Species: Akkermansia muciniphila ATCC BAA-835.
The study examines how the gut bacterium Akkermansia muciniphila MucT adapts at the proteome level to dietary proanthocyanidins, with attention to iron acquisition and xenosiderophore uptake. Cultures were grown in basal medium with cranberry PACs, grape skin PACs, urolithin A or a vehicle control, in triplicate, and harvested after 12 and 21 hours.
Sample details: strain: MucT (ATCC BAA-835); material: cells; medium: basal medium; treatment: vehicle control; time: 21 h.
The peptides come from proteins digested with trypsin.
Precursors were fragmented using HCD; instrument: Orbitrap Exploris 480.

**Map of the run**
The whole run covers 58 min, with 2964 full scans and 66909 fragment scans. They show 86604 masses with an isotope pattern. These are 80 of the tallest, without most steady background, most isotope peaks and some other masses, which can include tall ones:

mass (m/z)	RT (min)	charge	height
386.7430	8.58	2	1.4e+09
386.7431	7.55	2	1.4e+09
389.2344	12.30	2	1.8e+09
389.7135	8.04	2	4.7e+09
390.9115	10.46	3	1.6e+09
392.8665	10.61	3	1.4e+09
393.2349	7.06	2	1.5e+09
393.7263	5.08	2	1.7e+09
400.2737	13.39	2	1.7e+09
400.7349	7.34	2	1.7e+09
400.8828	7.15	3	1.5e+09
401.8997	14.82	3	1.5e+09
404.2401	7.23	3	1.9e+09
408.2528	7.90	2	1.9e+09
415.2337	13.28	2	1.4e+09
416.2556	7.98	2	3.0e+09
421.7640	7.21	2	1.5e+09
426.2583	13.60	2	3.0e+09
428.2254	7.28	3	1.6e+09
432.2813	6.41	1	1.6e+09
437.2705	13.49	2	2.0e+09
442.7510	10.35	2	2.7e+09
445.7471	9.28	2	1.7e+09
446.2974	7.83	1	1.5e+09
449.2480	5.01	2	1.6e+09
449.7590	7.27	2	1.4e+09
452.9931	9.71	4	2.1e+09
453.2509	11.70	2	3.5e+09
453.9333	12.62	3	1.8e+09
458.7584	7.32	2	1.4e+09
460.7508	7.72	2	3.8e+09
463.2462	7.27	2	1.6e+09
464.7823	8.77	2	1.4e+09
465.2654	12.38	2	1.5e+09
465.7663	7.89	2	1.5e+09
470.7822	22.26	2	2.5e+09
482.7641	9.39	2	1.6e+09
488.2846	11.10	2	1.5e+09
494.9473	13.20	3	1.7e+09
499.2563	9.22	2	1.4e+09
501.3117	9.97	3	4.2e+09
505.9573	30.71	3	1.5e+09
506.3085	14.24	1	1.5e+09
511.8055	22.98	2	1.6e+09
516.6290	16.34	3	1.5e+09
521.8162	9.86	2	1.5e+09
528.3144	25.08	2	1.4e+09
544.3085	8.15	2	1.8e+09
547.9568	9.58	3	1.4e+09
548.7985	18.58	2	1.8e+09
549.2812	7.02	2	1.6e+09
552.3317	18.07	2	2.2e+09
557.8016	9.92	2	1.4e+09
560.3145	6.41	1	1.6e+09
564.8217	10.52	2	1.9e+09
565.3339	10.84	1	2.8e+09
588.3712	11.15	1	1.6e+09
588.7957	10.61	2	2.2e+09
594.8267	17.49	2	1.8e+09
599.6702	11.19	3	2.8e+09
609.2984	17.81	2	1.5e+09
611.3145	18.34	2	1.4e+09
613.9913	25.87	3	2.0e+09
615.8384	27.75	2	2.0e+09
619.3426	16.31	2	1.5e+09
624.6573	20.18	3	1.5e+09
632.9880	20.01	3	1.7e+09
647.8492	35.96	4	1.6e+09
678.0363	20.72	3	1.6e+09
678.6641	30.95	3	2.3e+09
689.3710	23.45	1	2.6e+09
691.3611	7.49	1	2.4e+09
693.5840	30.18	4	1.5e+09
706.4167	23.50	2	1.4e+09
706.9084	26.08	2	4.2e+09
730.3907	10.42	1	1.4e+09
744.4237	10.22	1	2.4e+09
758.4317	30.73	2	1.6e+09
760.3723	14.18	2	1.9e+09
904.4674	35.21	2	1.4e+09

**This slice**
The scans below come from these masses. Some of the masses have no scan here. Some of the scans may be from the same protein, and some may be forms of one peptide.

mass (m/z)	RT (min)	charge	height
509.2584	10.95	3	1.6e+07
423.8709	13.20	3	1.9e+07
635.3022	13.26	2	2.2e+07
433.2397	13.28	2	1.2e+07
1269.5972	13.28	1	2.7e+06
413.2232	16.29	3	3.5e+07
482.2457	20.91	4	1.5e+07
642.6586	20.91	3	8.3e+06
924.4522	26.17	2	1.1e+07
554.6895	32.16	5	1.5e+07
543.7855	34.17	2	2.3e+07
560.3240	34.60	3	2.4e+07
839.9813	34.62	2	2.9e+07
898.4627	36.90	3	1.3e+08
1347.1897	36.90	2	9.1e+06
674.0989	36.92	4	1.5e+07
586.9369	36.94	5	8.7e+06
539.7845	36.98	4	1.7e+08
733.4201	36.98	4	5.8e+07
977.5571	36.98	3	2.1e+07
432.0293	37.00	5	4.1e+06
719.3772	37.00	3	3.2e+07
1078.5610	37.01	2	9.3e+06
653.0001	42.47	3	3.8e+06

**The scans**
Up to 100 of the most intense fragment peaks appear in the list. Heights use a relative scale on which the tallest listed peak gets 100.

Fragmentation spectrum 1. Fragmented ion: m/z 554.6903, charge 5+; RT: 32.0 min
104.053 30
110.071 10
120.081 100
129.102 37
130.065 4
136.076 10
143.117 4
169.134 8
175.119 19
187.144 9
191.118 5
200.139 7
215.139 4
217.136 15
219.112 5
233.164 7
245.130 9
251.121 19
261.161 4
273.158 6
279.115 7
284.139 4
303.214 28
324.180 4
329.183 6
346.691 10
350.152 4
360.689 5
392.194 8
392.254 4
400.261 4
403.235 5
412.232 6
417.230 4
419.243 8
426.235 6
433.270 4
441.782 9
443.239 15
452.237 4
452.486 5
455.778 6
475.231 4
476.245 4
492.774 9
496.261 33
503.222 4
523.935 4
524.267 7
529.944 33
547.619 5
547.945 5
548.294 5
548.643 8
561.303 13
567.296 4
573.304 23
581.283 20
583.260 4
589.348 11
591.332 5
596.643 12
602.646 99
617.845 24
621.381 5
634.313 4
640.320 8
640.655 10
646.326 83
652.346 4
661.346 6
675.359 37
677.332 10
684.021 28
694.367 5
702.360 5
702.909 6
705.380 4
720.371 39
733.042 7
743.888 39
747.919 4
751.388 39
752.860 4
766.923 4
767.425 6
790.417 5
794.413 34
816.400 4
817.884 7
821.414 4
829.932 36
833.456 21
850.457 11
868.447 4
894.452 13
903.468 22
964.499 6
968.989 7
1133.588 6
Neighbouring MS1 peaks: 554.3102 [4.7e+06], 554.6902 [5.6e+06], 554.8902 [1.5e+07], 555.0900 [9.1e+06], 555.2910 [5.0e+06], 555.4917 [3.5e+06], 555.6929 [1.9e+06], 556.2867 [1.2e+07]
Fragment matches:
m/z 175.12: y1
m/z 303.21: y2
m/z 443.24: y7++
m/z 492.77: y8++
m/z 561.30: y9++
m/z 617.85: y10++
m/z 412.23: y10+++
m/z 675.36: y11++
m/z 743.89: y12++
m/z 496.26: y12+++
m/z 794.41: y13++
m/z 529.94: y13+++
m/z 829.93: y14++
m/z 903.47: y15++
m/z 602.65: y15+++
m/z 968.99: y16++
m/z 646.33: y16+++
m/z 684.02: y17+++
m/z 733.04: y18+++
m/z 200.14: b2
m/z 329.18: b3
m/z 426.24: b4
m/z 573.30: b5
m/z 720.37: b6
m/z 360.69: b6++
m/z 833.46: b7
m/z 417.23: b7++
m/z 964.50: b8
m/z 868.45: y7-NH3
m/z 821.41: y14-NH3++
m/z 894.45: y15-H2O++
m/z 702.36: b6-H2O
m/z 816.40: b14-NH3++
m/z 191.12: internal FA-CO
m/z 219.11: internal FA
m/z 233.16: internal FL-CO
m/z 245.13: internal PF
m/z 251.12: internal MF-CO
m/z 261.16: internal FL
m/z 279.12: internal MF
m/z 350.15: internal MFA
m/z 392.19: internal PFF
m/z 104.05: imm(M)
m/z 110.07: imm(H)
m/z 120.08: imm(F)
Possible identities:
- AKEPFFLMFATHDIHVPRCPEKR, secure
From: Sulfatase (Amuc_0121, B2ULS2)

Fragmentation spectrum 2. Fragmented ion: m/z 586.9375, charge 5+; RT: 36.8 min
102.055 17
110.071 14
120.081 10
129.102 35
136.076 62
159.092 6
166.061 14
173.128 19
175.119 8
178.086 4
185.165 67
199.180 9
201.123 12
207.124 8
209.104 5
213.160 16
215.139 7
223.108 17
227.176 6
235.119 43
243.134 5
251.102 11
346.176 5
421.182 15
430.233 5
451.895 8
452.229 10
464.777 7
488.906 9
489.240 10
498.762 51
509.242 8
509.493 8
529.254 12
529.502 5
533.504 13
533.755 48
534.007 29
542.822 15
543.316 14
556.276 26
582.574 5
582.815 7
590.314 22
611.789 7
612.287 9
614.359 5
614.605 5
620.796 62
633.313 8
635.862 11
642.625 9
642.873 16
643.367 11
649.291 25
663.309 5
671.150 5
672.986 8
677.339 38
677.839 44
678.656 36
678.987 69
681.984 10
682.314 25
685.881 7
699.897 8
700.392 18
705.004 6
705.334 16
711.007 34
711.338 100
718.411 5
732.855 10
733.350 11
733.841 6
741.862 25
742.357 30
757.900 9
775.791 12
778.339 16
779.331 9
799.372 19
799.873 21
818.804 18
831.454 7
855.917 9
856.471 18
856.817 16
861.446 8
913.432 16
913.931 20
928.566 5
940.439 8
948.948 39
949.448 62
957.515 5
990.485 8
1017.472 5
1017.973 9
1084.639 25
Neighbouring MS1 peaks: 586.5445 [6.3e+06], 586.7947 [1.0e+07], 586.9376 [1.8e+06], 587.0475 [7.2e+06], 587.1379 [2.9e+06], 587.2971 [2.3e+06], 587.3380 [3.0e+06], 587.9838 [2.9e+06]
Fragment matches:
m/z 590.31: y6
m/z 718.41: y7
m/z 1084.64: y11
m/z 542.82: y11++
m/z 635.86: y12++
m/z 775.79: y22+++
m/z 818.80: y23+++
m/z 251.10: b2
m/z 129.10: y1-H2O
m/z 159.09: y3-H2O++
m/z 700.39: y7-H2O
m/z 346.18: b3-H2O
m/z 223.11: a2
m/z 102.06: imm(E)
m/z 120.08: imm(F)
m/z 136.08: imm(Y)
Possible identities:
- YSILEGGSRIPFIVKWPGVIKPGTTSK, probable
From: Sulfatase (Amuc_0121, B2ULS2)

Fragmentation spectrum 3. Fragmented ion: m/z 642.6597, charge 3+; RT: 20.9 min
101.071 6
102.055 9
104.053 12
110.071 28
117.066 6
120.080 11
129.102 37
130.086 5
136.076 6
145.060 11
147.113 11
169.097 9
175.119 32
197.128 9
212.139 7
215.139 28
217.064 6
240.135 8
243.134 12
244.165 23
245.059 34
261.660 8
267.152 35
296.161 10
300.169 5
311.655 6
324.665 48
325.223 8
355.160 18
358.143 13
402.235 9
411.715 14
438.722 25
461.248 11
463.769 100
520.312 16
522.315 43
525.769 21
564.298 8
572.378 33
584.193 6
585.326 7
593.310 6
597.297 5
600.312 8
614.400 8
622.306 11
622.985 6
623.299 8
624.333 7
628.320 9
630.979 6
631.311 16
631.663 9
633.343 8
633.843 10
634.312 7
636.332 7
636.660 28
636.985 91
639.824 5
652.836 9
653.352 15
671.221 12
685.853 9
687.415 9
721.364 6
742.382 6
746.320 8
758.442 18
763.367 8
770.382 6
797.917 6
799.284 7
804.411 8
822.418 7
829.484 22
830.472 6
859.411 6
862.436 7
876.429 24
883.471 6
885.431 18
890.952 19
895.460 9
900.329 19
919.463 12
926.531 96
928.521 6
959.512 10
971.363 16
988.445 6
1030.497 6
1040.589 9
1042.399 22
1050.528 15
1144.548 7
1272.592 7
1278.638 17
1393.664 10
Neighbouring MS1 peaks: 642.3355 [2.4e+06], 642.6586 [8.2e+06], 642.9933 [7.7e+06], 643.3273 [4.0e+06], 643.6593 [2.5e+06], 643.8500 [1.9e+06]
Fragment matches:
m/z 175.12: y1
m/z 267.15: y4++
m/z 324.67: y5++
m/z 876.43: y7
m/z 438.72: y7++
m/z 652.84: y11++
m/z 622.31: b6
m/z 311.66: b6++
m/z 721.36: b7
m/z 822.42: b8
m/z 411.72: b8++
m/z 461.25: b9++
m/z 1050.53: b10
m/z 525.77: b10++
m/z 1278.64: b12
m/z 639.82: b12++
m/z 1393.66: b13
m/z 746.32: y6-NH3
m/z 859.41: y7-NH3
m/z 988.45: y8-NH3
m/z 804.41: b8-H2O
m/z 631.31: b12-NH3++
m/z 636.66: p-H2O+++
m/z 636.99: p-NH3+++
m/z 102.06: imm(E)
m/z 110.07: imm(H)
Possible identities:
- HGVRGDVTVELDDCVRR, secure
From: Sulfatase (Amuc_0121, B2ULS2)

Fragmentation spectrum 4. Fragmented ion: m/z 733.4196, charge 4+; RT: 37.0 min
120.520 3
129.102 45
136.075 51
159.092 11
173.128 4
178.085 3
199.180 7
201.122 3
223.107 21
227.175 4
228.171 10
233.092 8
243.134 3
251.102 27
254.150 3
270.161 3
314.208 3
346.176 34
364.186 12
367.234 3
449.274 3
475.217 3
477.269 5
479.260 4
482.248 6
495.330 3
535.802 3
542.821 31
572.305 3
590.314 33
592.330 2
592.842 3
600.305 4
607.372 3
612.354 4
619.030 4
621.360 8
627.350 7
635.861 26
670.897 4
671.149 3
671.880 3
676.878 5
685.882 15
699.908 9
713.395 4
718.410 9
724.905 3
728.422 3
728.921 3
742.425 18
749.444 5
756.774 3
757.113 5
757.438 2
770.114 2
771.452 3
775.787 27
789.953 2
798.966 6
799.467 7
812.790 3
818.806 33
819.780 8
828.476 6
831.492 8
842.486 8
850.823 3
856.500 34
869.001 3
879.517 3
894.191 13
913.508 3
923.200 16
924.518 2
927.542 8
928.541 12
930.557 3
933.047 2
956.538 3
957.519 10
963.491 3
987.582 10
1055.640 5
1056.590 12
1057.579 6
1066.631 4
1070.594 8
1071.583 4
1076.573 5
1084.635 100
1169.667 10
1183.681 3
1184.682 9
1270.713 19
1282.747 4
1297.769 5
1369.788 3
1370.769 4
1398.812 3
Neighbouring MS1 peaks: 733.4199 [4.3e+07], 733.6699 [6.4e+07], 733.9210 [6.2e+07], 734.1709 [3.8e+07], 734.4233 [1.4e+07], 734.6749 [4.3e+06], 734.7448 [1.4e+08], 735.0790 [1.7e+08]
The same neutral mass as scan 2, in a different charge state and at about the same time. Shared peaks include scan 2's b2, y6, y7, y11, y11++, y12++, y22+++ and y23+++.
Fragment matches:
m/z 590.31: y6
m/z 718.41: y7
m/z 831.49: y8
m/z 930.56: y9
m/z 987.58: y10
m/z 1084.64: y11
m/z 542.82: y11++
m/z 1270.71: y12
m/z 635.86: y12++
m/z 1398.81: y13
m/z 699.91: y13++
m/z 749.44: y14++
m/z 879.52: y16++
m/z 619.03: y17+++
m/z 756.77: y21+++
m/z 775.79: y22+++
m/z 818.81: y23+++
m/z 856.50: y24+++
m/z 894.19: y25+++
m/z 670.90: y25++++
m/z 923.20: y26+++
m/z 251.10: b2
m/z 364.19: b3
m/z 477.27: b4
m/z 963.49: b9
m/z 482.25: b9++
m/z 1076.57: b10
m/z 129.10: y1-H2O
m/z 572.31: y6-H2O
m/z 1066.63: y11-H2O
m/z 627.35: y12-NH3++
m/z 233.09: b2-H2O
m/z 346.18: b3-H2O
m/z 223.11: a2
m/z 449.27: a4
m/z 728.92: p-H2O++++
m/z 173.13: internal SI-CO
m/z 199.18: internal IL-CO
m/z 201.12: internal SI
m/z 227.18: internal IL
m/z 228.17: internal VK
m/z 243.13: internal LE
m/z 254.15: internal PGV
m/z 314.21: internal SIL
m/z 367.23: internal PGVI
m/z 495.33: internal PGVIK
m/z 771.45: internal PFIVKW
m/z 136.08: imm(Y)
m/z 671.15: y25++++ isotope
m/z 757.11: y21+++ isotope
Possible identities:
- YSILEGGSRIPFIVKWPGVIKPGTTSK, secure
From: Sulfatase (Amuc_0121, B2ULS2)

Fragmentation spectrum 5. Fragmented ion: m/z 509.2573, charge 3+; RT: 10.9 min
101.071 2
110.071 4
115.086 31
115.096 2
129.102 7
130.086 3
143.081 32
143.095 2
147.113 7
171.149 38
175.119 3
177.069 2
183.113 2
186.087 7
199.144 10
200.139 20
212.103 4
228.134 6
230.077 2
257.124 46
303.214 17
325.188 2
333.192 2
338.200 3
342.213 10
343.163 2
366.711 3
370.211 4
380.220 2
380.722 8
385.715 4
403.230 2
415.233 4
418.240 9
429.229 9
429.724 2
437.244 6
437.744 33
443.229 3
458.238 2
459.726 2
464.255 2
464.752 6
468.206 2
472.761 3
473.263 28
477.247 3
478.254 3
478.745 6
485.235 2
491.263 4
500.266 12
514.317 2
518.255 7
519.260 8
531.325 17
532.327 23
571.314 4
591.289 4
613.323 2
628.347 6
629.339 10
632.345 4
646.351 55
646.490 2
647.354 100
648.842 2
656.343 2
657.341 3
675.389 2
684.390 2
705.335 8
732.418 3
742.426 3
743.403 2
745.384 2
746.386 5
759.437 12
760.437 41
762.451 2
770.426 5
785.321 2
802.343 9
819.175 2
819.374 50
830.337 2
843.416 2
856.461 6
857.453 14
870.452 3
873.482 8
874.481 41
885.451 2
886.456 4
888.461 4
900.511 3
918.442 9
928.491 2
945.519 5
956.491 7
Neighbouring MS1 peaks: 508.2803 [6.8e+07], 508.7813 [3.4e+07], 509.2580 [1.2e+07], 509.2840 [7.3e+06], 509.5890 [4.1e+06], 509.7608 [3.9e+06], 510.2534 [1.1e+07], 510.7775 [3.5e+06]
Fragment matches:
m/z 147.11: y1
m/z 675.39: y6
m/z 338.20: y6++
m/z 732.42: y7
m/z 366.71: y7++
m/z 900.51: y9
m/z 613.32: y12++
m/z 648.84: y13++
m/z 230.08: b2
m/z 129.10: y1-H2O
m/z 130.09: y1-NH3
m/z 110.07: imm(H)
Possible identities:
- DNATHSPAGPFRAGK, probable
From: Sulfatase (Amuc_0121, B2ULS2)
Further peaks fit a co-eluting peptide: AANIDLDRK, charge 2, m/z 508.28; its peaks: b2 143.08, b3 257.12, y2 303.21, b4 370.21, y3 418.24, b5 485.24, y4 531.33, y5 646.35, y6 759.44, y7 873.48

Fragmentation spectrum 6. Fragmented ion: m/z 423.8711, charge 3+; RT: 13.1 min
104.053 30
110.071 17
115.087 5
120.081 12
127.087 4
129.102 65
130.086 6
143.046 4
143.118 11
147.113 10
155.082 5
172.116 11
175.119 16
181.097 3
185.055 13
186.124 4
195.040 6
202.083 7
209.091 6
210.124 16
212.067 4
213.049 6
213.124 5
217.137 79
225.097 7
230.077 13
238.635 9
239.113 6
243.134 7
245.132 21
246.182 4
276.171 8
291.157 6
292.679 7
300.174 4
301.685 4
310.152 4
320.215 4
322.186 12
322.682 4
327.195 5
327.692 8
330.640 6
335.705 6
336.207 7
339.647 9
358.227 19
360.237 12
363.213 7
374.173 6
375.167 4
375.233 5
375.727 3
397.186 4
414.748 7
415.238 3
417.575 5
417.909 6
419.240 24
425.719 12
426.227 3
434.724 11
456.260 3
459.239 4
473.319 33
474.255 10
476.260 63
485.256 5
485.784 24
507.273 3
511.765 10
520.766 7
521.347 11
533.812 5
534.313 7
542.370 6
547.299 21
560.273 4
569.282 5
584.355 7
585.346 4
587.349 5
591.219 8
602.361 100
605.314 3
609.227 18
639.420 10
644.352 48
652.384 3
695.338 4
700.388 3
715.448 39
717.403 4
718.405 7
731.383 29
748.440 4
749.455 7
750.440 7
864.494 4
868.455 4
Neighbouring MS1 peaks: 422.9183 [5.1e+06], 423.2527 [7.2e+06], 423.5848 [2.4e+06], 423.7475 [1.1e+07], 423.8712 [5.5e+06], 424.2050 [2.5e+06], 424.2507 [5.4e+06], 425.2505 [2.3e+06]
Compared with scan 5, the neutral mass is about 256.16 Da lighter. Recurring here: scan 5's b2. Moved by the same mass, divided by the ion's charge: that scan's y6 to 419.24 (y3 here), y6++ to 210.12 (y3++ here), y7 to 476.26 (y4 here), y7++ to 238.64 (y4++ here), y9 to 644.35 (y6 here).
Fragment matches:
m/z 175.12: y1
m/z 322.19: y2
m/z 419.24: y3
m/z 210.12: y3++
m/z 476.26: y4
m/z 238.64: y4++
m/z 547.30: y5
m/z 644.35: y6
m/z 322.68: y6++
m/z 731.38: y7
m/z 434.72: y8++
m/z 520.77: y10++
m/z 230.08: b2
m/z 459.24: y4-NH3
m/z 425.72: y8-H2O++
m/z 511.77: y10-H2O++
m/z 212.07: b2-H2O
m/z 213.05: b2-NH3
m/z 609.23: b6-NH3
m/z 202.08: a2
m/z 310.15: internal ATH
m/z 397.19: internal ATHS
m/z 110.07: imm(H)
m/z 120.08: imm(F)
Possible identities:
- DNATHSPAGPFR, secure
From: Sulfatase (Amuc_0121, B2ULS2)
Further peaks fit a co-eluting peptide: MLELGRK, charge 2, m/z 423.75; its peaks: y1 147.11, b2 245.13, y3 360.24, b3 374.17, y4 473.32, y5 602.36, y6 715.45

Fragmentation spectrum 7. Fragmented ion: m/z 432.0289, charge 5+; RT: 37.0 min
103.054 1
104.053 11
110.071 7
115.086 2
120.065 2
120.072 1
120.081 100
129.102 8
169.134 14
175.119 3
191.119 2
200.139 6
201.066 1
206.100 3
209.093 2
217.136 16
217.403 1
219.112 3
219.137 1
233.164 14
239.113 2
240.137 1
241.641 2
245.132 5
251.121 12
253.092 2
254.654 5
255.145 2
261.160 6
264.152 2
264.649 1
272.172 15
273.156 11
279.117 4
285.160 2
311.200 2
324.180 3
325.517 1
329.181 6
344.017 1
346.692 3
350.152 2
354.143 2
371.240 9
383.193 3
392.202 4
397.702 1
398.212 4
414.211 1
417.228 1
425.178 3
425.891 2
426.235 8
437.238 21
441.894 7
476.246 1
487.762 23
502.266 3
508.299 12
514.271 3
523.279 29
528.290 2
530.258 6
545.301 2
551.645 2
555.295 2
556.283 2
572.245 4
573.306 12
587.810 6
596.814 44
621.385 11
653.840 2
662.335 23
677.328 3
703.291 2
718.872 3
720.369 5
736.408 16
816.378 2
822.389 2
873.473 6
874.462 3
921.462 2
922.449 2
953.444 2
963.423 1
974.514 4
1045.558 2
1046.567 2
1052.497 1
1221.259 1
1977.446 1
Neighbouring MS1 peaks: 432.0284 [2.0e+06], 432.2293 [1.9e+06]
Compared with scan 1, the neutral mass is about 613.31 Da lighter. The peaks in common include scan 1's b2, b3, b4, b5, b6, b7++ and y1. Shifted by that mass, divided by the ion's charge: that scan's y9++ to 254.65 (y4++ here), y12++ to 437.24 (y7++ here), y13++ to 487.76 (y8++ here), y14++ to 523.28 (y9++ here), y15++ to 596.81 (y10++ here).
Fragment matches:
m/z 175.12: y1
m/z 272.17: y2
m/z 371.24: y3
m/z 508.30: y4
m/z 254.65: y4++
m/z 621.39: y5
m/z 736.41: y6
m/z 873.47: y7
m/z 437.24: y7++
m/z 974.51: y8
m/z 487.76: y8++
m/z 1045.56: y9
m/z 523.28: y9++
m/z 596.81: y10++
m/z 398.21: y10+++
m/z 662.34: y11++
m/z 441.89: y11+++
m/z 718.87: y12++
m/z 392.20: y16^5
m/z 200.14: b2
m/z 329.18: b3
m/z 426.24: b4
m/z 573.31: b5
m/z 720.37: b6
m/z 417.23: b7++
m/z 556.28: b9++
m/z 255.15: y2-NH3
m/z 514.27: y9-H2O++
m/z 587.81: y10-H2O++
m/z 555.30: b5-H2O
m/z 191.12: internal FA-CO
m/z 217.14: internal LM-CO
m/z 219.11: internal FA
m/z 233.16: internal FL-CO
m/z 239.11: internal TH
m/z 245.13: internal LM
m/z 251.12: internal MF-CO
m/z 253.09: internal HD
m/z 261.16: internal FL
m/z 279.12: internal MF
m/z 350.15: internal MFA
m/z 354.14: internal THD
m/z 425.18: internal ATHD
m/z 502.27: internal KEPF
m/z 104.05: imm(M)
m/z 110.07: imm(H)
m/z 120.08: imm(F)
m/z 1046.57: y9 isotope
Possible identities:
- AKEPFFLMFATHDIHVPR, secure
From: Sulfatase (Amuc_0121, B2ULS2)

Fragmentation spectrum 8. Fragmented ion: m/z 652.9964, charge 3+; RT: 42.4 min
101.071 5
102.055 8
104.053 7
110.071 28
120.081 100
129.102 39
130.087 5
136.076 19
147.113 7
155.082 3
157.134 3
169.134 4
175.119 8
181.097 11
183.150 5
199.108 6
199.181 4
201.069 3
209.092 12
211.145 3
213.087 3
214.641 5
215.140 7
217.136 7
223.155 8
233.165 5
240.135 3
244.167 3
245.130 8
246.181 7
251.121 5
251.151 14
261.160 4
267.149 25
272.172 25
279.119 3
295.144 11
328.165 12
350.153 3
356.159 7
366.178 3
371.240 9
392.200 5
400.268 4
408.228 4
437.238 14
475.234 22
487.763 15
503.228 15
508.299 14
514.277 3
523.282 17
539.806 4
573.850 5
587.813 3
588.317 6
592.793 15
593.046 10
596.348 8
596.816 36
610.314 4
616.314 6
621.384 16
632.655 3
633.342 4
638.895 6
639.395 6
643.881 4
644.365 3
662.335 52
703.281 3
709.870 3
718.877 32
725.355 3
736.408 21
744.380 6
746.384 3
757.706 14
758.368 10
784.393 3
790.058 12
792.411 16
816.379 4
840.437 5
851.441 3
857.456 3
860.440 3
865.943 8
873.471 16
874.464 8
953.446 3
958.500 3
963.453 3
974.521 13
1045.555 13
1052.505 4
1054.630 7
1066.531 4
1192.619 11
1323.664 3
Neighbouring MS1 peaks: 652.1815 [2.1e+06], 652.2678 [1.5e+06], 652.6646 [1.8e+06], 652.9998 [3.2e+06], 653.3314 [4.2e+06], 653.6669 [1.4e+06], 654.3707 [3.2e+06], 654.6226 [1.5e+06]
Against scan 7, this peptide measures about 199.14 Da lighter. Recurring here: scan 7's y7++, y8, y8++, y9, y9++, y10++, y11++ and y12++.
Fragment matches:
m/z 175.12: y1
m/z 272.17: y2
m/z 371.24: y3
m/z 508.30: y4
m/z 621.38: y5
m/z 736.41: y6
m/z 873.47: y7
m/z 437.24: y7++
m/z 974.52: y8
m/z 487.76: y8++
m/z 1045.56: y9
m/z 523.28: y9++
m/z 1192.62: y10
m/z 596.82: y10++
m/z 1323.66: y11
m/z 662.34: y11++
m/z 718.88: y12++
m/z 792.41: y13++
m/z 865.94: y14++
m/z 725.36: b12++
m/z 514.28: y9-H2O++
m/z 587.81: y10-H2O++
m/z 709.87: y12-H2O++
m/z 209.09: b2-H2O
m/z 356.16: b3-H2O
m/z 503.23: b4-H2O
m/z 616.31: b5-H2O
m/z 102.06: a1
m/z 199.11: a2
m/z 217.14: internal PF-CO
m/z 223.16: internal IH-CO
m/z 233.17: internal FL-CO
m/z 245.13: internal PF
m/z 251.12: internal MF-CO
m/z 251.15: internal IH
m/z 261.16: internal FL
m/z 267.15: internal FF-CO
m/z 279.12: internal MF
m/z 295.14: internal FF
m/z 350.15: internal MFA
m/z 366.18: internal HDI
m/z 392.20: internal PFF
m/z 408.23: internal FFL
m/z 104.05: imm(M)
m/z 110.07: imm(H)
m/z 120.08: imm(F)
Possible identities:
- EPFFLMFATHDIHVPR, secure
From: Sulfatase (Amuc_0121, B2ULS2)

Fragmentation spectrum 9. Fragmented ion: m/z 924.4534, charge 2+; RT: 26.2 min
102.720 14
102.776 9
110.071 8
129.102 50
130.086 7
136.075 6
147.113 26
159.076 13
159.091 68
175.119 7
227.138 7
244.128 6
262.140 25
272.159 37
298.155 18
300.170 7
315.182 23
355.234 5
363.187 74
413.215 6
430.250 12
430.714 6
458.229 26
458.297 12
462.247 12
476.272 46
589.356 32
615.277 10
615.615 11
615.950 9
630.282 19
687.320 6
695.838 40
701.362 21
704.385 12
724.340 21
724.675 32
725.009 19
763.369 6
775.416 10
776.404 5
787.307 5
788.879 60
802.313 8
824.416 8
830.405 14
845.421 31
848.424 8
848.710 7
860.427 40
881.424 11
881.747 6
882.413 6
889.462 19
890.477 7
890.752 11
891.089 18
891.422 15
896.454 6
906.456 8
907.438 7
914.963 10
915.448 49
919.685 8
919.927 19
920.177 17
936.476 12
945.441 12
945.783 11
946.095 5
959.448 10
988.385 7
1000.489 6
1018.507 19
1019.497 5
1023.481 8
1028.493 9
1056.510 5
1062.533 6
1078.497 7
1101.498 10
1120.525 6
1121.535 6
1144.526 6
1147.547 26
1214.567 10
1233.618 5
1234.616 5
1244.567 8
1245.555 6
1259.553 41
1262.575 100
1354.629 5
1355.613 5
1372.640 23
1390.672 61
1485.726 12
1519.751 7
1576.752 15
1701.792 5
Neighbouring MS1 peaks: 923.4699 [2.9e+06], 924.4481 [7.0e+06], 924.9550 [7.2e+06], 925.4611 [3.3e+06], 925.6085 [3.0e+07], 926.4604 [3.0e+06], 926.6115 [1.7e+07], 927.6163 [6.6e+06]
Fragment matches:
m/z 147.11: y1
m/z 262.14: y2
m/z 363.19: y3
m/z 476.27: y4
m/z 589.36: y5
m/z 704.39: y6
m/z 775.42: y7
m/z 889.46: y8
m/z 1018.51: y9
m/z 1147.55: y10
m/z 1262.58: y11
m/z 1390.67: y12
m/z 695.84: y12++
m/z 1576.75: y13
m/z 788.88: y13++
m/z 845.42: y14++
m/z 159.08: b2
m/z 272.16: b3
m/z 701.36: b6
m/z 830.41: b7
m/z 959.45: b8
m/z 1144.53: b10
m/z 1259.55: b11
m/z 630.28: b11++
m/z 1372.64: b12
m/z 1485.73: b13
m/z 1701.79: b15
m/z 129.10: y1-H2O
m/z 130.09: y1-NH3
m/z 244.13: y2-H2O
m/z 1000.49: y9-H2O
m/z 1244.57: y11-H2O
m/z 1245.56: y11-NH3
m/z 687.32: y12-NH3++
m/z 1354.63: b12-H2O
m/z 1355.61: b12-NH3
m/z 915.45: p-H2O++
m/z 300.17: internal LW
m/z 315.18: internal WK
m/z 159.09: imm(W)
Possible identities:
- SALWKDEENADIITDK, secure
From: Sulfatase (Amuc_0121, B2ULS2)

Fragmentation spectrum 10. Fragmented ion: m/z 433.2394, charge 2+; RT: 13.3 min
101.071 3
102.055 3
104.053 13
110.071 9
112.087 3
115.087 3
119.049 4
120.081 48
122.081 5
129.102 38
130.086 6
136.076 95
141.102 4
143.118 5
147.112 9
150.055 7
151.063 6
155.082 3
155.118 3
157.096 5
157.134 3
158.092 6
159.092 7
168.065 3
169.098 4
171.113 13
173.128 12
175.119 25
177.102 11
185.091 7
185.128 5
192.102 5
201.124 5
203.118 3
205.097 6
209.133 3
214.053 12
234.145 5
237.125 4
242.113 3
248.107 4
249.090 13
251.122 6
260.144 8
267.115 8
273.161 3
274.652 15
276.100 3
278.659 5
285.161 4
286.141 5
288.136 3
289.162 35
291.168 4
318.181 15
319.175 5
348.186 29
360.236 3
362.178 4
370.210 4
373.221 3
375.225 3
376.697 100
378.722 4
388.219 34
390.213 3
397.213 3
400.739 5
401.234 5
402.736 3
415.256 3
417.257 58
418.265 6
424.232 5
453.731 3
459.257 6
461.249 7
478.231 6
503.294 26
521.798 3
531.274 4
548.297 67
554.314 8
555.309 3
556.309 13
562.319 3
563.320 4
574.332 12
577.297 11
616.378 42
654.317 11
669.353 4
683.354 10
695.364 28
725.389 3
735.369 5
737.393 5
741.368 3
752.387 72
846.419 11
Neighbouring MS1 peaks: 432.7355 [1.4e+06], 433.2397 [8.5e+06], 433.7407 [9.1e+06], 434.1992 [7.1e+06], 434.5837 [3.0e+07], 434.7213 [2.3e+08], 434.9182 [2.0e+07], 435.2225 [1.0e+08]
Fragment matches:
m/z 175.12: y1
m/z 289.16: y3
m/z 417.26: y4
m/z 209.13: y4++
m/z 548.30: y5
m/z 274.65: y5++
m/z 695.36: y6
m/z 348.19: y6++
m/z 752.39: y7
m/z 376.70: y7++
m/z 171.11: b2
m/z 318.18: b3
m/z 158.09: y1-NH3
m/z 531.27: y5-NH3
m/z 143.12: a2
m/z 424.23: p-H2O++
m/z 177.10: internal GF-CO
m/z 205.10: internal GF
m/z 260.14: internal MK
m/z 104.05: imm(M)
m/z 112.09: imm(R-NH3)
m/z 120.08: imm(F)
Possible identities:
- IGFMKGGR, secure
From: Sulfatase (Amuc_0121, B2ULS2)
Further peaks fit a co-eluting peptide: KYADVYPAPGSK, charge 3, m/z 432.56; its peaks: y1 147.11, y2 234.15, y3 291.17, y4 388.22, y5 459.26, b4 478.23, y6 556.31, b5 577.30

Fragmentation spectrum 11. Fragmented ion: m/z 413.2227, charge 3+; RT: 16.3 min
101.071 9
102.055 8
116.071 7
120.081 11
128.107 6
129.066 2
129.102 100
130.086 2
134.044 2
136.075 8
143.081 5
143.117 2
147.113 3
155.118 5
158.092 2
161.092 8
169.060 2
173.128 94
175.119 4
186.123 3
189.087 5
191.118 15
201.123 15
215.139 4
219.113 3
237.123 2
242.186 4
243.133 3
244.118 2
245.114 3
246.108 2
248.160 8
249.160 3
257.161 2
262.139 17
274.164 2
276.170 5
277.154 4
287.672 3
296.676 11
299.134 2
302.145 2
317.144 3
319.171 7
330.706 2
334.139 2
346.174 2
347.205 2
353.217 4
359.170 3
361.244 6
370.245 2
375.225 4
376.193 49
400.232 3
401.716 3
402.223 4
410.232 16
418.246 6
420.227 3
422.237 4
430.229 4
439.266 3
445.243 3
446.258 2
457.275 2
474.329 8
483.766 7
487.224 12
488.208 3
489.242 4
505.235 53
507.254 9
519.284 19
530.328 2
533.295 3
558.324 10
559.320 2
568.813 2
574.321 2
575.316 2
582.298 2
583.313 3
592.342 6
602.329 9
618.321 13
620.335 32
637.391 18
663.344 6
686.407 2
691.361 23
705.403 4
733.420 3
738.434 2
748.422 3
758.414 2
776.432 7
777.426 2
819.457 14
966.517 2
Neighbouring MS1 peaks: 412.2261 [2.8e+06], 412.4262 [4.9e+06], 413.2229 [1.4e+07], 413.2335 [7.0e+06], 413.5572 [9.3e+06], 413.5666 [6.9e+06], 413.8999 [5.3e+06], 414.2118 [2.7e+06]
Fragment matches:
m/z 175.12: y1
m/z 319.17: y3
m/z 376.19: y4
m/z 505.24: y5
m/z 618.32: y6
m/z 129.07: b2
m/z 257.16: b3
m/z 420.23: b4
m/z 507.25: b5
m/z 620.34: b6
m/z 733.42: b7
m/z 158.09: y1-NH3
m/z 302.15: y3-NH3
m/z 359.17: y4-NH3
m/z 487.22: y5-H2O
m/z 488.21: y5-NH3
m/z 244.12: y5-H2O++
m/z 120.08: b3-H2O++
m/z 489.24: b5-H2O
m/z 602.33: b6-H2O
m/z 101.07: a2
m/z 592.34: a6
m/z 102.06: imm(E)
m/z 136.08: imm(Y)
Possible identities:
- AGKYSILEGGSR, secure
From: Sulfatase (Amuc_0121, B2ULS2)
Further peaks fit a co-eluting peptide: TVAFKASSALKD, charge 3, m/z 413.23; its peaks: y1 134.04, b2 201.12, y2 262.14, y3 375.23, y4 446.26, y5 533.30, y7 691.36, y8 819.46

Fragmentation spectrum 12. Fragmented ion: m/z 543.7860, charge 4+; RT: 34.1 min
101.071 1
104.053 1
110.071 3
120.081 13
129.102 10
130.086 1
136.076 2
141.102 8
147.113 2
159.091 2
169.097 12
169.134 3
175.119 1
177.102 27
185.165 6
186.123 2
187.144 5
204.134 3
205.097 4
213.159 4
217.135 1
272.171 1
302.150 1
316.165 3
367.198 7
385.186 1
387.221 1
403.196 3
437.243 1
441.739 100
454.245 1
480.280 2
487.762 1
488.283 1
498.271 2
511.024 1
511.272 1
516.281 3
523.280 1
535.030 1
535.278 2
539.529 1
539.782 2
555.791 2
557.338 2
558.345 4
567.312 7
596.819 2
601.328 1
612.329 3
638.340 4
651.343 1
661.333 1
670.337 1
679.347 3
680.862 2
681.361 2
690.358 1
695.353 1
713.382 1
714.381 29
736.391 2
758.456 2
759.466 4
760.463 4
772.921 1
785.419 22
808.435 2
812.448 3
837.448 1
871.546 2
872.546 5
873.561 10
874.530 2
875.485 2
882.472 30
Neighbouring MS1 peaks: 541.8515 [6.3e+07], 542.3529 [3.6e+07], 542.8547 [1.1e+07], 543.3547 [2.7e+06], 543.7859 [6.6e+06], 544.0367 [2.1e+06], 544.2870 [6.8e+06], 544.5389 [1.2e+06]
Relative to scan 7, this peptide measures about 16.01 Da heavier. Recurring here: scan 7's y1, y2, y7++, y8++, y9++ and y10++. Moved by the same mass, divided by the ion's charge: that scan's y11++ to 670.34.
Fragment matches:
m/z 175.12: y1
m/z 272.17: y2
m/z 186.12: y3++
m/z 437.24: y7++
m/z 487.76: y8++
m/z 523.28: y9++
m/z 596.82: y10++
m/z 670.34: y11++
m/z 661.33: y11-H2O++
m/z 539.53: p-NH3++++
m/z 104.05: imm(M)
m/z 110.07: imm(H)
m/z 120.08: imm(F)
m/z 539.78: p-NH3++++ isotope
Possible identities:
- AKEPFFLM[+15.9949]FATHDIHVPR, favoured
From: Sulfatase (Amuc_0121, B2ULS2), if the peptide is right
Further peaks fit a co-eluting peptide: GFPAFSIYGK, charge 2, m/z 543.79; its peaks: y1 147.11, y2 204.13, b2 205.10, b3 302.15, y3 367.20, y4 480.28, y5 567.31, y6 714.38, y7 785.42, y8 882.47

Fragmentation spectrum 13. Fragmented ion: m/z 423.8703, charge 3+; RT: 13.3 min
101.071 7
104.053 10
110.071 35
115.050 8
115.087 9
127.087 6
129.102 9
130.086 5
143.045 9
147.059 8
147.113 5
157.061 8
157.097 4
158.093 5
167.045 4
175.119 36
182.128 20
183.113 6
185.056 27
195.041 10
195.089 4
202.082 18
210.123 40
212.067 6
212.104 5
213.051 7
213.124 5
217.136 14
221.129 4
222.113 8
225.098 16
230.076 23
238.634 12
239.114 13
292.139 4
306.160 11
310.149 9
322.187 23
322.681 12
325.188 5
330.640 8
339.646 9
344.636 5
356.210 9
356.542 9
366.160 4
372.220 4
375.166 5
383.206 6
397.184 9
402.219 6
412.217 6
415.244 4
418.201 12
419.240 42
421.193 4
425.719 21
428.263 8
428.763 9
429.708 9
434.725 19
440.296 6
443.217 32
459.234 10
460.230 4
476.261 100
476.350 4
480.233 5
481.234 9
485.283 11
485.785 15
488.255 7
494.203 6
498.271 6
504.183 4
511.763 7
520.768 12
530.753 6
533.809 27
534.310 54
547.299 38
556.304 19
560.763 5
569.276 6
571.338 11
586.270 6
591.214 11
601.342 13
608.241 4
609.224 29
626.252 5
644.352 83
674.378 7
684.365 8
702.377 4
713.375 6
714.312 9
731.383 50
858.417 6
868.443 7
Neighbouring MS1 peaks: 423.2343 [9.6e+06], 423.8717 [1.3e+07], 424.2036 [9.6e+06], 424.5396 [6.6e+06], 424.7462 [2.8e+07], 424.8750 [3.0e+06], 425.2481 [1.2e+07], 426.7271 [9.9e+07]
Same precursor as scan 6 and at about the same time. Shared peaks include scan 6's y4, y4++, y5, y6, y6++, y7, y8++ and y10++.
Fragment matches:
m/z 175.12: y1
m/z 322.19: y2
m/z 419.24: y3
m/z 210.12: y3++
m/z 476.26: y4
m/z 238.63: y4++
m/z 547.30: y5
m/z 644.35: y6
m/z 322.68: y6++
m/z 731.38: y7
m/z 868.44: y8
m/z 434.73: y8++
m/z 520.77: y10++
m/z 230.08: b2
m/z 626.25: b6
m/z 158.09: y1-NH3
m/z 459.23: y4-NH3
m/z 713.38: y7-H2O
m/z 425.72: y8-H2O++
m/z 511.76: y10-H2O++
m/z 569.28: y11-NH3++
m/z 212.07: b2-H2O
m/z 213.05: b2-NH3
m/z 608.24: b6-H2O
m/z 609.22: b6-NH3
m/z 202.08: a2
m/z 225.10: internal HS
m/z 239.11: internal TH
m/z 292.14: internal ATH-H2O
m/z 310.15: internal ATH
m/z 397.18: internal ATHS
m/z 110.07: imm(H)
Possible identities:
- DNATHSPAGPFR, secure
From: Sulfatase (Amuc_0121, B2ULS2)
Further peaks fit a co-eluting peptide: RVLAMMK, charge 2, m/z 424.75; its peaks: y1 147.11, b4 440.30, y4 480.23, b5 571.34, b6 702.38

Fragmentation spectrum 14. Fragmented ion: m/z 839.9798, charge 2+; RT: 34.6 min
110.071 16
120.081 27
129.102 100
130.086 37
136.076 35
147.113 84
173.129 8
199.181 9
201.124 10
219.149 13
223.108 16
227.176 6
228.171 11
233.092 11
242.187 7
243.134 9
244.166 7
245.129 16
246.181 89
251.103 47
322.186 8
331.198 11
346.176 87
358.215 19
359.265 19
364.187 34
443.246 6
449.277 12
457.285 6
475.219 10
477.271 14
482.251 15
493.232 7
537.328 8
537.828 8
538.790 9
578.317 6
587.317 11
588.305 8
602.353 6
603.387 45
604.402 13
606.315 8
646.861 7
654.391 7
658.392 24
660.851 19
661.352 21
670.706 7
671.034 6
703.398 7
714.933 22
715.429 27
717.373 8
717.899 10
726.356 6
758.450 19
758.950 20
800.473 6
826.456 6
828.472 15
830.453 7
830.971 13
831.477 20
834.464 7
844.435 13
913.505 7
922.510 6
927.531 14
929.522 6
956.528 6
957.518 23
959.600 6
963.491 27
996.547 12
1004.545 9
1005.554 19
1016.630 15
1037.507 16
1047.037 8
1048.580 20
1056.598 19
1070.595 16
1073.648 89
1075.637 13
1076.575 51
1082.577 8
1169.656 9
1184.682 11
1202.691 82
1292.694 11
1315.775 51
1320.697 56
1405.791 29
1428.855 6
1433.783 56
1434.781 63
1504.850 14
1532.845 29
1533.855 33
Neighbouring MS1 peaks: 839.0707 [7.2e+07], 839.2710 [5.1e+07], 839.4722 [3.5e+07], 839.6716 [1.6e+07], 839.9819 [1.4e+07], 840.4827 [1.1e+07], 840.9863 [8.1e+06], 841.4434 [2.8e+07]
Against scan 4, this peptide measures about 1251.70 Da lighter. Shared peaks include scan 4's b2, b3, b4, b9, b9++ and b10. Moved by the same mass: that scan's y13 to 147.11 (y1 here).
Fragment matches:
m/z 147.11: y1
m/z 246.18: y2
m/z 359.27: y3
m/z 603.39: y5
m/z 959.60: y8
m/z 1016.63: y9
m/z 1073.65: y10
m/z 537.33: y10++
m/z 1202.69: y11
m/z 1315.78: y12
m/z 658.39: y12++
m/z 1428.86: y13
m/z 714.93: y13++
m/z 758.45: y14++
m/z 251.10: b2
m/z 364.19: b3
m/z 477.27: b4
m/z 606.32: b5
m/z 963.49: b9
m/z 482.25: b9++
m/z 1076.58: b10
m/z 538.79: b10++
m/z 587.32: b11++
m/z 1320.70: b12
m/z 660.85: b12++
m/z 1433.78: b13
m/z 1532.85: b14
m/z 129.10: y1-H2O
m/z 130.09: y1-NH3
m/z 228.17: y2-H2O
m/z 1184.68: y11-H2O
m/z 233.09: b2-H2O
m/z 346.18: b3-H2O
m/z 588.31: b5-H2O
m/z 578.32: b11-H2O++
m/z 223.11: a2
m/z 449.28: a4
m/z 1048.58: a10
m/z 1292.69: a12
m/z 1405.79: a13
m/z 1504.85: a14
m/z 830.97: p-H2O++
m/z 173.13: internal SI-CO
m/z 199.18: internal IL-CO
m/z 201.12: internal SI
m/z 227.18: internal IL
m/z 243.13: internal LE
m/z 245.13: internal PF
m/z 358.22: internal IPF
m/z 457.29: internal PFIV
m/z 120.08: imm(F)
m/z 136.08: imm(Y)
m/z 537.83: y10++ isotope
m/z 661.35: b12++ isotope
m/z 715.43: y13++ isotope
m/z 758.95: y14++ isotope
m/z 831.48: p-H2O++ isotope
m/z 1434.78: b13 isotope
m/z 1533.86: b14 isotope
Possible identities:
- YSILEGGSRIPFIVK, secure
From: Sulfatase (Amuc_0121, B2ULS2)

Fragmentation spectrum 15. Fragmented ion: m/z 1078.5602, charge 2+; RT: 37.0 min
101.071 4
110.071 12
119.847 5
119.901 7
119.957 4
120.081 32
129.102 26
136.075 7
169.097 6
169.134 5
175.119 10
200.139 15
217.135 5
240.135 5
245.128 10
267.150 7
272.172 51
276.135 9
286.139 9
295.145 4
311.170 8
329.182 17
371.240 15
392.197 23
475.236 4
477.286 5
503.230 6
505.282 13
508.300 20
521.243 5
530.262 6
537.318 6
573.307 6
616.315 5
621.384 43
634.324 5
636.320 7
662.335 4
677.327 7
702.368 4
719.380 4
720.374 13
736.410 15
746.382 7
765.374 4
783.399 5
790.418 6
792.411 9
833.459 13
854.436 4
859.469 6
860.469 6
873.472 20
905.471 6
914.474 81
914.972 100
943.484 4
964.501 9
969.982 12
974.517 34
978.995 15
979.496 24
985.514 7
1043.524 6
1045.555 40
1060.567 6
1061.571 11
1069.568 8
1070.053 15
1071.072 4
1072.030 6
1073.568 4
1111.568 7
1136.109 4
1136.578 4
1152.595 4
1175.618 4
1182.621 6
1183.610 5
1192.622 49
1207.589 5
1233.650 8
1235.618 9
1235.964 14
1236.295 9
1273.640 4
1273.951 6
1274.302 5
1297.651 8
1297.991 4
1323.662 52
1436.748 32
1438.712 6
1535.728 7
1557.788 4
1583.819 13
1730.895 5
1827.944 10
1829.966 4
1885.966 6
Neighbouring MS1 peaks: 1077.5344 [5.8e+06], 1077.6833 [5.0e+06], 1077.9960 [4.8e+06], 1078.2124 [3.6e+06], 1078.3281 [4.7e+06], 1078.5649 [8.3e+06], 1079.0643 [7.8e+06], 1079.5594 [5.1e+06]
The same neutral mass as scan 7, in a different charge state and at about the same time. Shared peaks include that scan's y3, y4, y5, y6, y7, y8, y9 and y11++.
Fragment matches:
m/z 175.12: y1
m/z 272.17: y2
m/z 371.24: y3
m/z 508.30: y4
m/z 621.38: y5
m/z 736.41: y6
m/z 873.47: y7
m/z 974.52: y8
m/z 1045.56: y9
m/z 1192.62: y10
m/z 1323.66: y11
m/z 662.34: y11++
m/z 1436.75: y12
m/z 1583.82: y13
m/z 792.41: y13++
m/z 1730.90: y14
m/z 1827.94: y15
m/z 914.47: y15++
m/z 979.00: y16++
m/z 200.14: b2
m/z 329.18: b3
m/z 573.31: b5
m/z 720.37: b6
m/z 833.46: b7
m/z 964.50: b8
m/z 1111.57: b9
m/z 1535.73: b13
m/z 719.38: y6-NH3
m/z 905.47: y15-H2O++
m/z 969.98: y16-H2O++
m/z 311.17: b3-H2O
m/z 702.37: b6-H2O
m/z 1070.05: p-NH3++
m/z 217.14: internal PF-CO
m/z 245.13: internal PF
m/z 267.15: internal FF-CO
m/z 295.15: internal FF
m/z 392.20: internal PFF
m/z 505.28: internal PFFL
m/z 521.24: internal EPFF
m/z 636.32: internal PFFLM
m/z 110.07: imm(H)
m/z 120.08: imm(F)
m/z 914.97: y15++ isotope
m/z 979.50: y16++ isotope
Possible identities:
- AKEPFFLMFATHDIHVPR, secure
From: Sulfatase (Amuc_0121, B2ULS2)

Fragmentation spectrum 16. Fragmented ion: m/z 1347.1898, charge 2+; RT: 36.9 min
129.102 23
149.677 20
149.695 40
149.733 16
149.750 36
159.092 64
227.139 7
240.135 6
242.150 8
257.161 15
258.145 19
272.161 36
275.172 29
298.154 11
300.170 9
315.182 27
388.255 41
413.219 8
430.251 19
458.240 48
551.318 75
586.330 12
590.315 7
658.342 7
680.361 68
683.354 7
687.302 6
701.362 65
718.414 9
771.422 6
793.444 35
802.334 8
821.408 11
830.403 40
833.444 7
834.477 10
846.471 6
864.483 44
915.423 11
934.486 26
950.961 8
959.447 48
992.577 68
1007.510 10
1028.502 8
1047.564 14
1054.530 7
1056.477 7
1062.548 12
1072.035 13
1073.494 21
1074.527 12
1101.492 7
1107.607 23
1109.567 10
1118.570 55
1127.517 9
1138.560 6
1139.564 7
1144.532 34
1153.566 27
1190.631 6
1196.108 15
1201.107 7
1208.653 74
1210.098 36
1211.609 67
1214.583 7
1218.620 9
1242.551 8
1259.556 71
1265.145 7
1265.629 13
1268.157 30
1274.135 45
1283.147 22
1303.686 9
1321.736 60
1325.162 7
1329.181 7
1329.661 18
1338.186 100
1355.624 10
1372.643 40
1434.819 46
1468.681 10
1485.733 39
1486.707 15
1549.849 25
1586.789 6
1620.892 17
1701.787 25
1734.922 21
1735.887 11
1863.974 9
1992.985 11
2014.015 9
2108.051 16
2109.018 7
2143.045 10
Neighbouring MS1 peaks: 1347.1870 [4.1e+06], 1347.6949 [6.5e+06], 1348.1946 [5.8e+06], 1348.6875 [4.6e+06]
Against scan 9, the neutral mass is about 845.47 Da heavier. Recurring here: that scan's b6, b7, b8, b10, b11, b12, b13 and b15. Moved by the same mass: scan 9's y1 to 992.58 (y8 here), y2 to 1107.61 (y9 here), y3 to 1208.65 (y10 here), y4 to 1321.74 (y11 here), y5 to 1434.82 (y12 here).
Fragment matches:
m/z 275.17: y2
m/z 388.26: y3
m/z 551.32: y4
m/z 680.36: y5
m/z 793.44: y6
m/z 864.48: y7
m/z 992.58: y8
m/z 1107.61: y9
m/z 1208.65: y10
m/z 1321.74: y11
m/z 1434.82: y12
m/z 1549.85: y13
m/z 1620.89: y14
m/z 1734.92: y15
m/z 1863.97: y16
m/z 2108.05: y18
m/z 1054.53: y18++
m/z 1118.57: y19++
m/z 1211.61: y20++
m/z 1268.16: y21++
m/z 1303.69: y22++
m/z 272.16: b3
m/z 458.24: b4
m/z 586.33: b5
m/z 701.36: b6
m/z 830.40: b7
m/z 959.45: b8
m/z 1073.49: b9
m/z 1144.53: b10
m/z 1259.56: b11
m/z 1372.64: b12
m/z 1485.73: b13
m/z 1586.79: b14
m/z 1701.79: b15
m/z 950.96: b17++
m/z 2014.02: b18
m/z 1007.51: b18++
m/z 2143.05: b19
m/z 1072.04: b19++
m/z 1153.57: b20++
m/z 1210.10: b21++
m/z 1274.14: b22++
m/z 129.10: y1-H2O
m/z 257.16: y2-H2O
m/z 258.15: y2-NH3
m/z 846.47: y7-H2O
m/z 1190.63: y10-H2O
m/z 1109.57: y19-H2O++
m/z 683.35: b6-H2O
m/z 1056.48: b9-NH3
m/z 1355.62: b12-NH3
m/z 1468.68: b13-NH3
m/z 1201.11: b21-H2O++
m/z 1265.15: b22-H2O++
m/z 1265.63: b22-NH3++
m/z 1338.19: p-H2O++
m/z 242.15: internal IQ
m/z 300.17: internal LW
m/z 315.18: internal WK
m/z 159.09: imm(W)
Possible identities:
- SALWKDEENADIITDKAIEYIQK, secure
From: Sulfatase (Amuc_0121, B2ULS2)

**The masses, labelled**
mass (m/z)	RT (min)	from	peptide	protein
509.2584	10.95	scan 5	DNATHSPAGPFRAGK	Sulfatase (B2ULS2)
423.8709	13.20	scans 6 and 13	DNATHSPAGPFR	Sulfatase (B2ULS2)
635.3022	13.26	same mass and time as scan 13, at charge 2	DNATHSPAGPFR	Sulfatase (B2ULS2)
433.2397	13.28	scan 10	IGFMKGGR	Sulfatase (B2ULS2)
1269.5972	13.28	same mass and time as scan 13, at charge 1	DNATHSPAGPFR	Sulfatase (B2ULS2)
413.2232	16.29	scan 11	AGKYSILEGGSR	Sulfatase (B2ULS2)
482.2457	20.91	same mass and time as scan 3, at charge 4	HGVRGDVTVELDDCVRR	Sulfatase (B2ULS2)
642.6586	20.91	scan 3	HGVRGDVTVELDDCVRR	Sulfatase (B2ULS2)
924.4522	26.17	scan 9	SALWKDEENADIITDK	Sulfatase (B2ULS2)
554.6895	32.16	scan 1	AKEPFFLMFATHDIHVPRCPEKR	Sulfatase (B2ULS2)
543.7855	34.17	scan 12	AKEPFFLM[+15.9949]FATHDIHVPR (uncertain)	Sulfatase (B2ULS2), if the peptide is right
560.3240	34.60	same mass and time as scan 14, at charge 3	YSILEGGSRIPFIVK	Sulfatase (B2ULS2)
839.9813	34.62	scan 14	YSILEGGSRIPFIVK	Sulfatase (B2ULS2)
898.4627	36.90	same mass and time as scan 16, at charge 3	SALWKDEENADIITDKAIEYIQK	Sulfatase (B2ULS2)
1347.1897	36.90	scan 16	SALWKDEENADIITDKAIEYIQK	Sulfatase (B2ULS2)
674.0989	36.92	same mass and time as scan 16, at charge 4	SALWKDEENADIITDKAIEYIQK	Sulfatase (B2ULS2)
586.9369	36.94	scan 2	YSILEGGSRIPFIVKWPGVIKPGTTSK	Sulfatase (B2ULS2)
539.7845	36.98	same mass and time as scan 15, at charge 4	AKEPFFLMFATHDIHVPR	Sulfatase (B2ULS2)
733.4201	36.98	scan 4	YSILEGGSRIPFIVKWPGVIKPGTTSK	Sulfatase (B2ULS2)
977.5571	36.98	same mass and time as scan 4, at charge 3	YSILEGGSRIPFIVKWPGVIKPGTTSK	Sulfatase (B2ULS2)
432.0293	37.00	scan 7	AKEPFFLMFATHDIHVPR	Sulfatase (B2ULS2)
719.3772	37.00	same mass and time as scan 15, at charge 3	AKEPFFLMFATHDIHVPR	Sulfatase (B2ULS2)
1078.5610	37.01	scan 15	AKEPFFLMFATHDIHVPR	Sulfatase (B2ULS2)
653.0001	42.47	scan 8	EPFFLMFATHDIHVPR	Sulfatase (B2ULS2)

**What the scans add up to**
- Scans 1, 2, 3, 4, 5, 6, 7, 8, 9, 10, 11, 13, 14, 15 and 16: 12 peptides of Sulfatase (Amuc_0121, B2ULS2). These scans cover residues 230-260, 264-286, 293-309 and 346-387 of its 526 residues. Scan 12 may belong here too.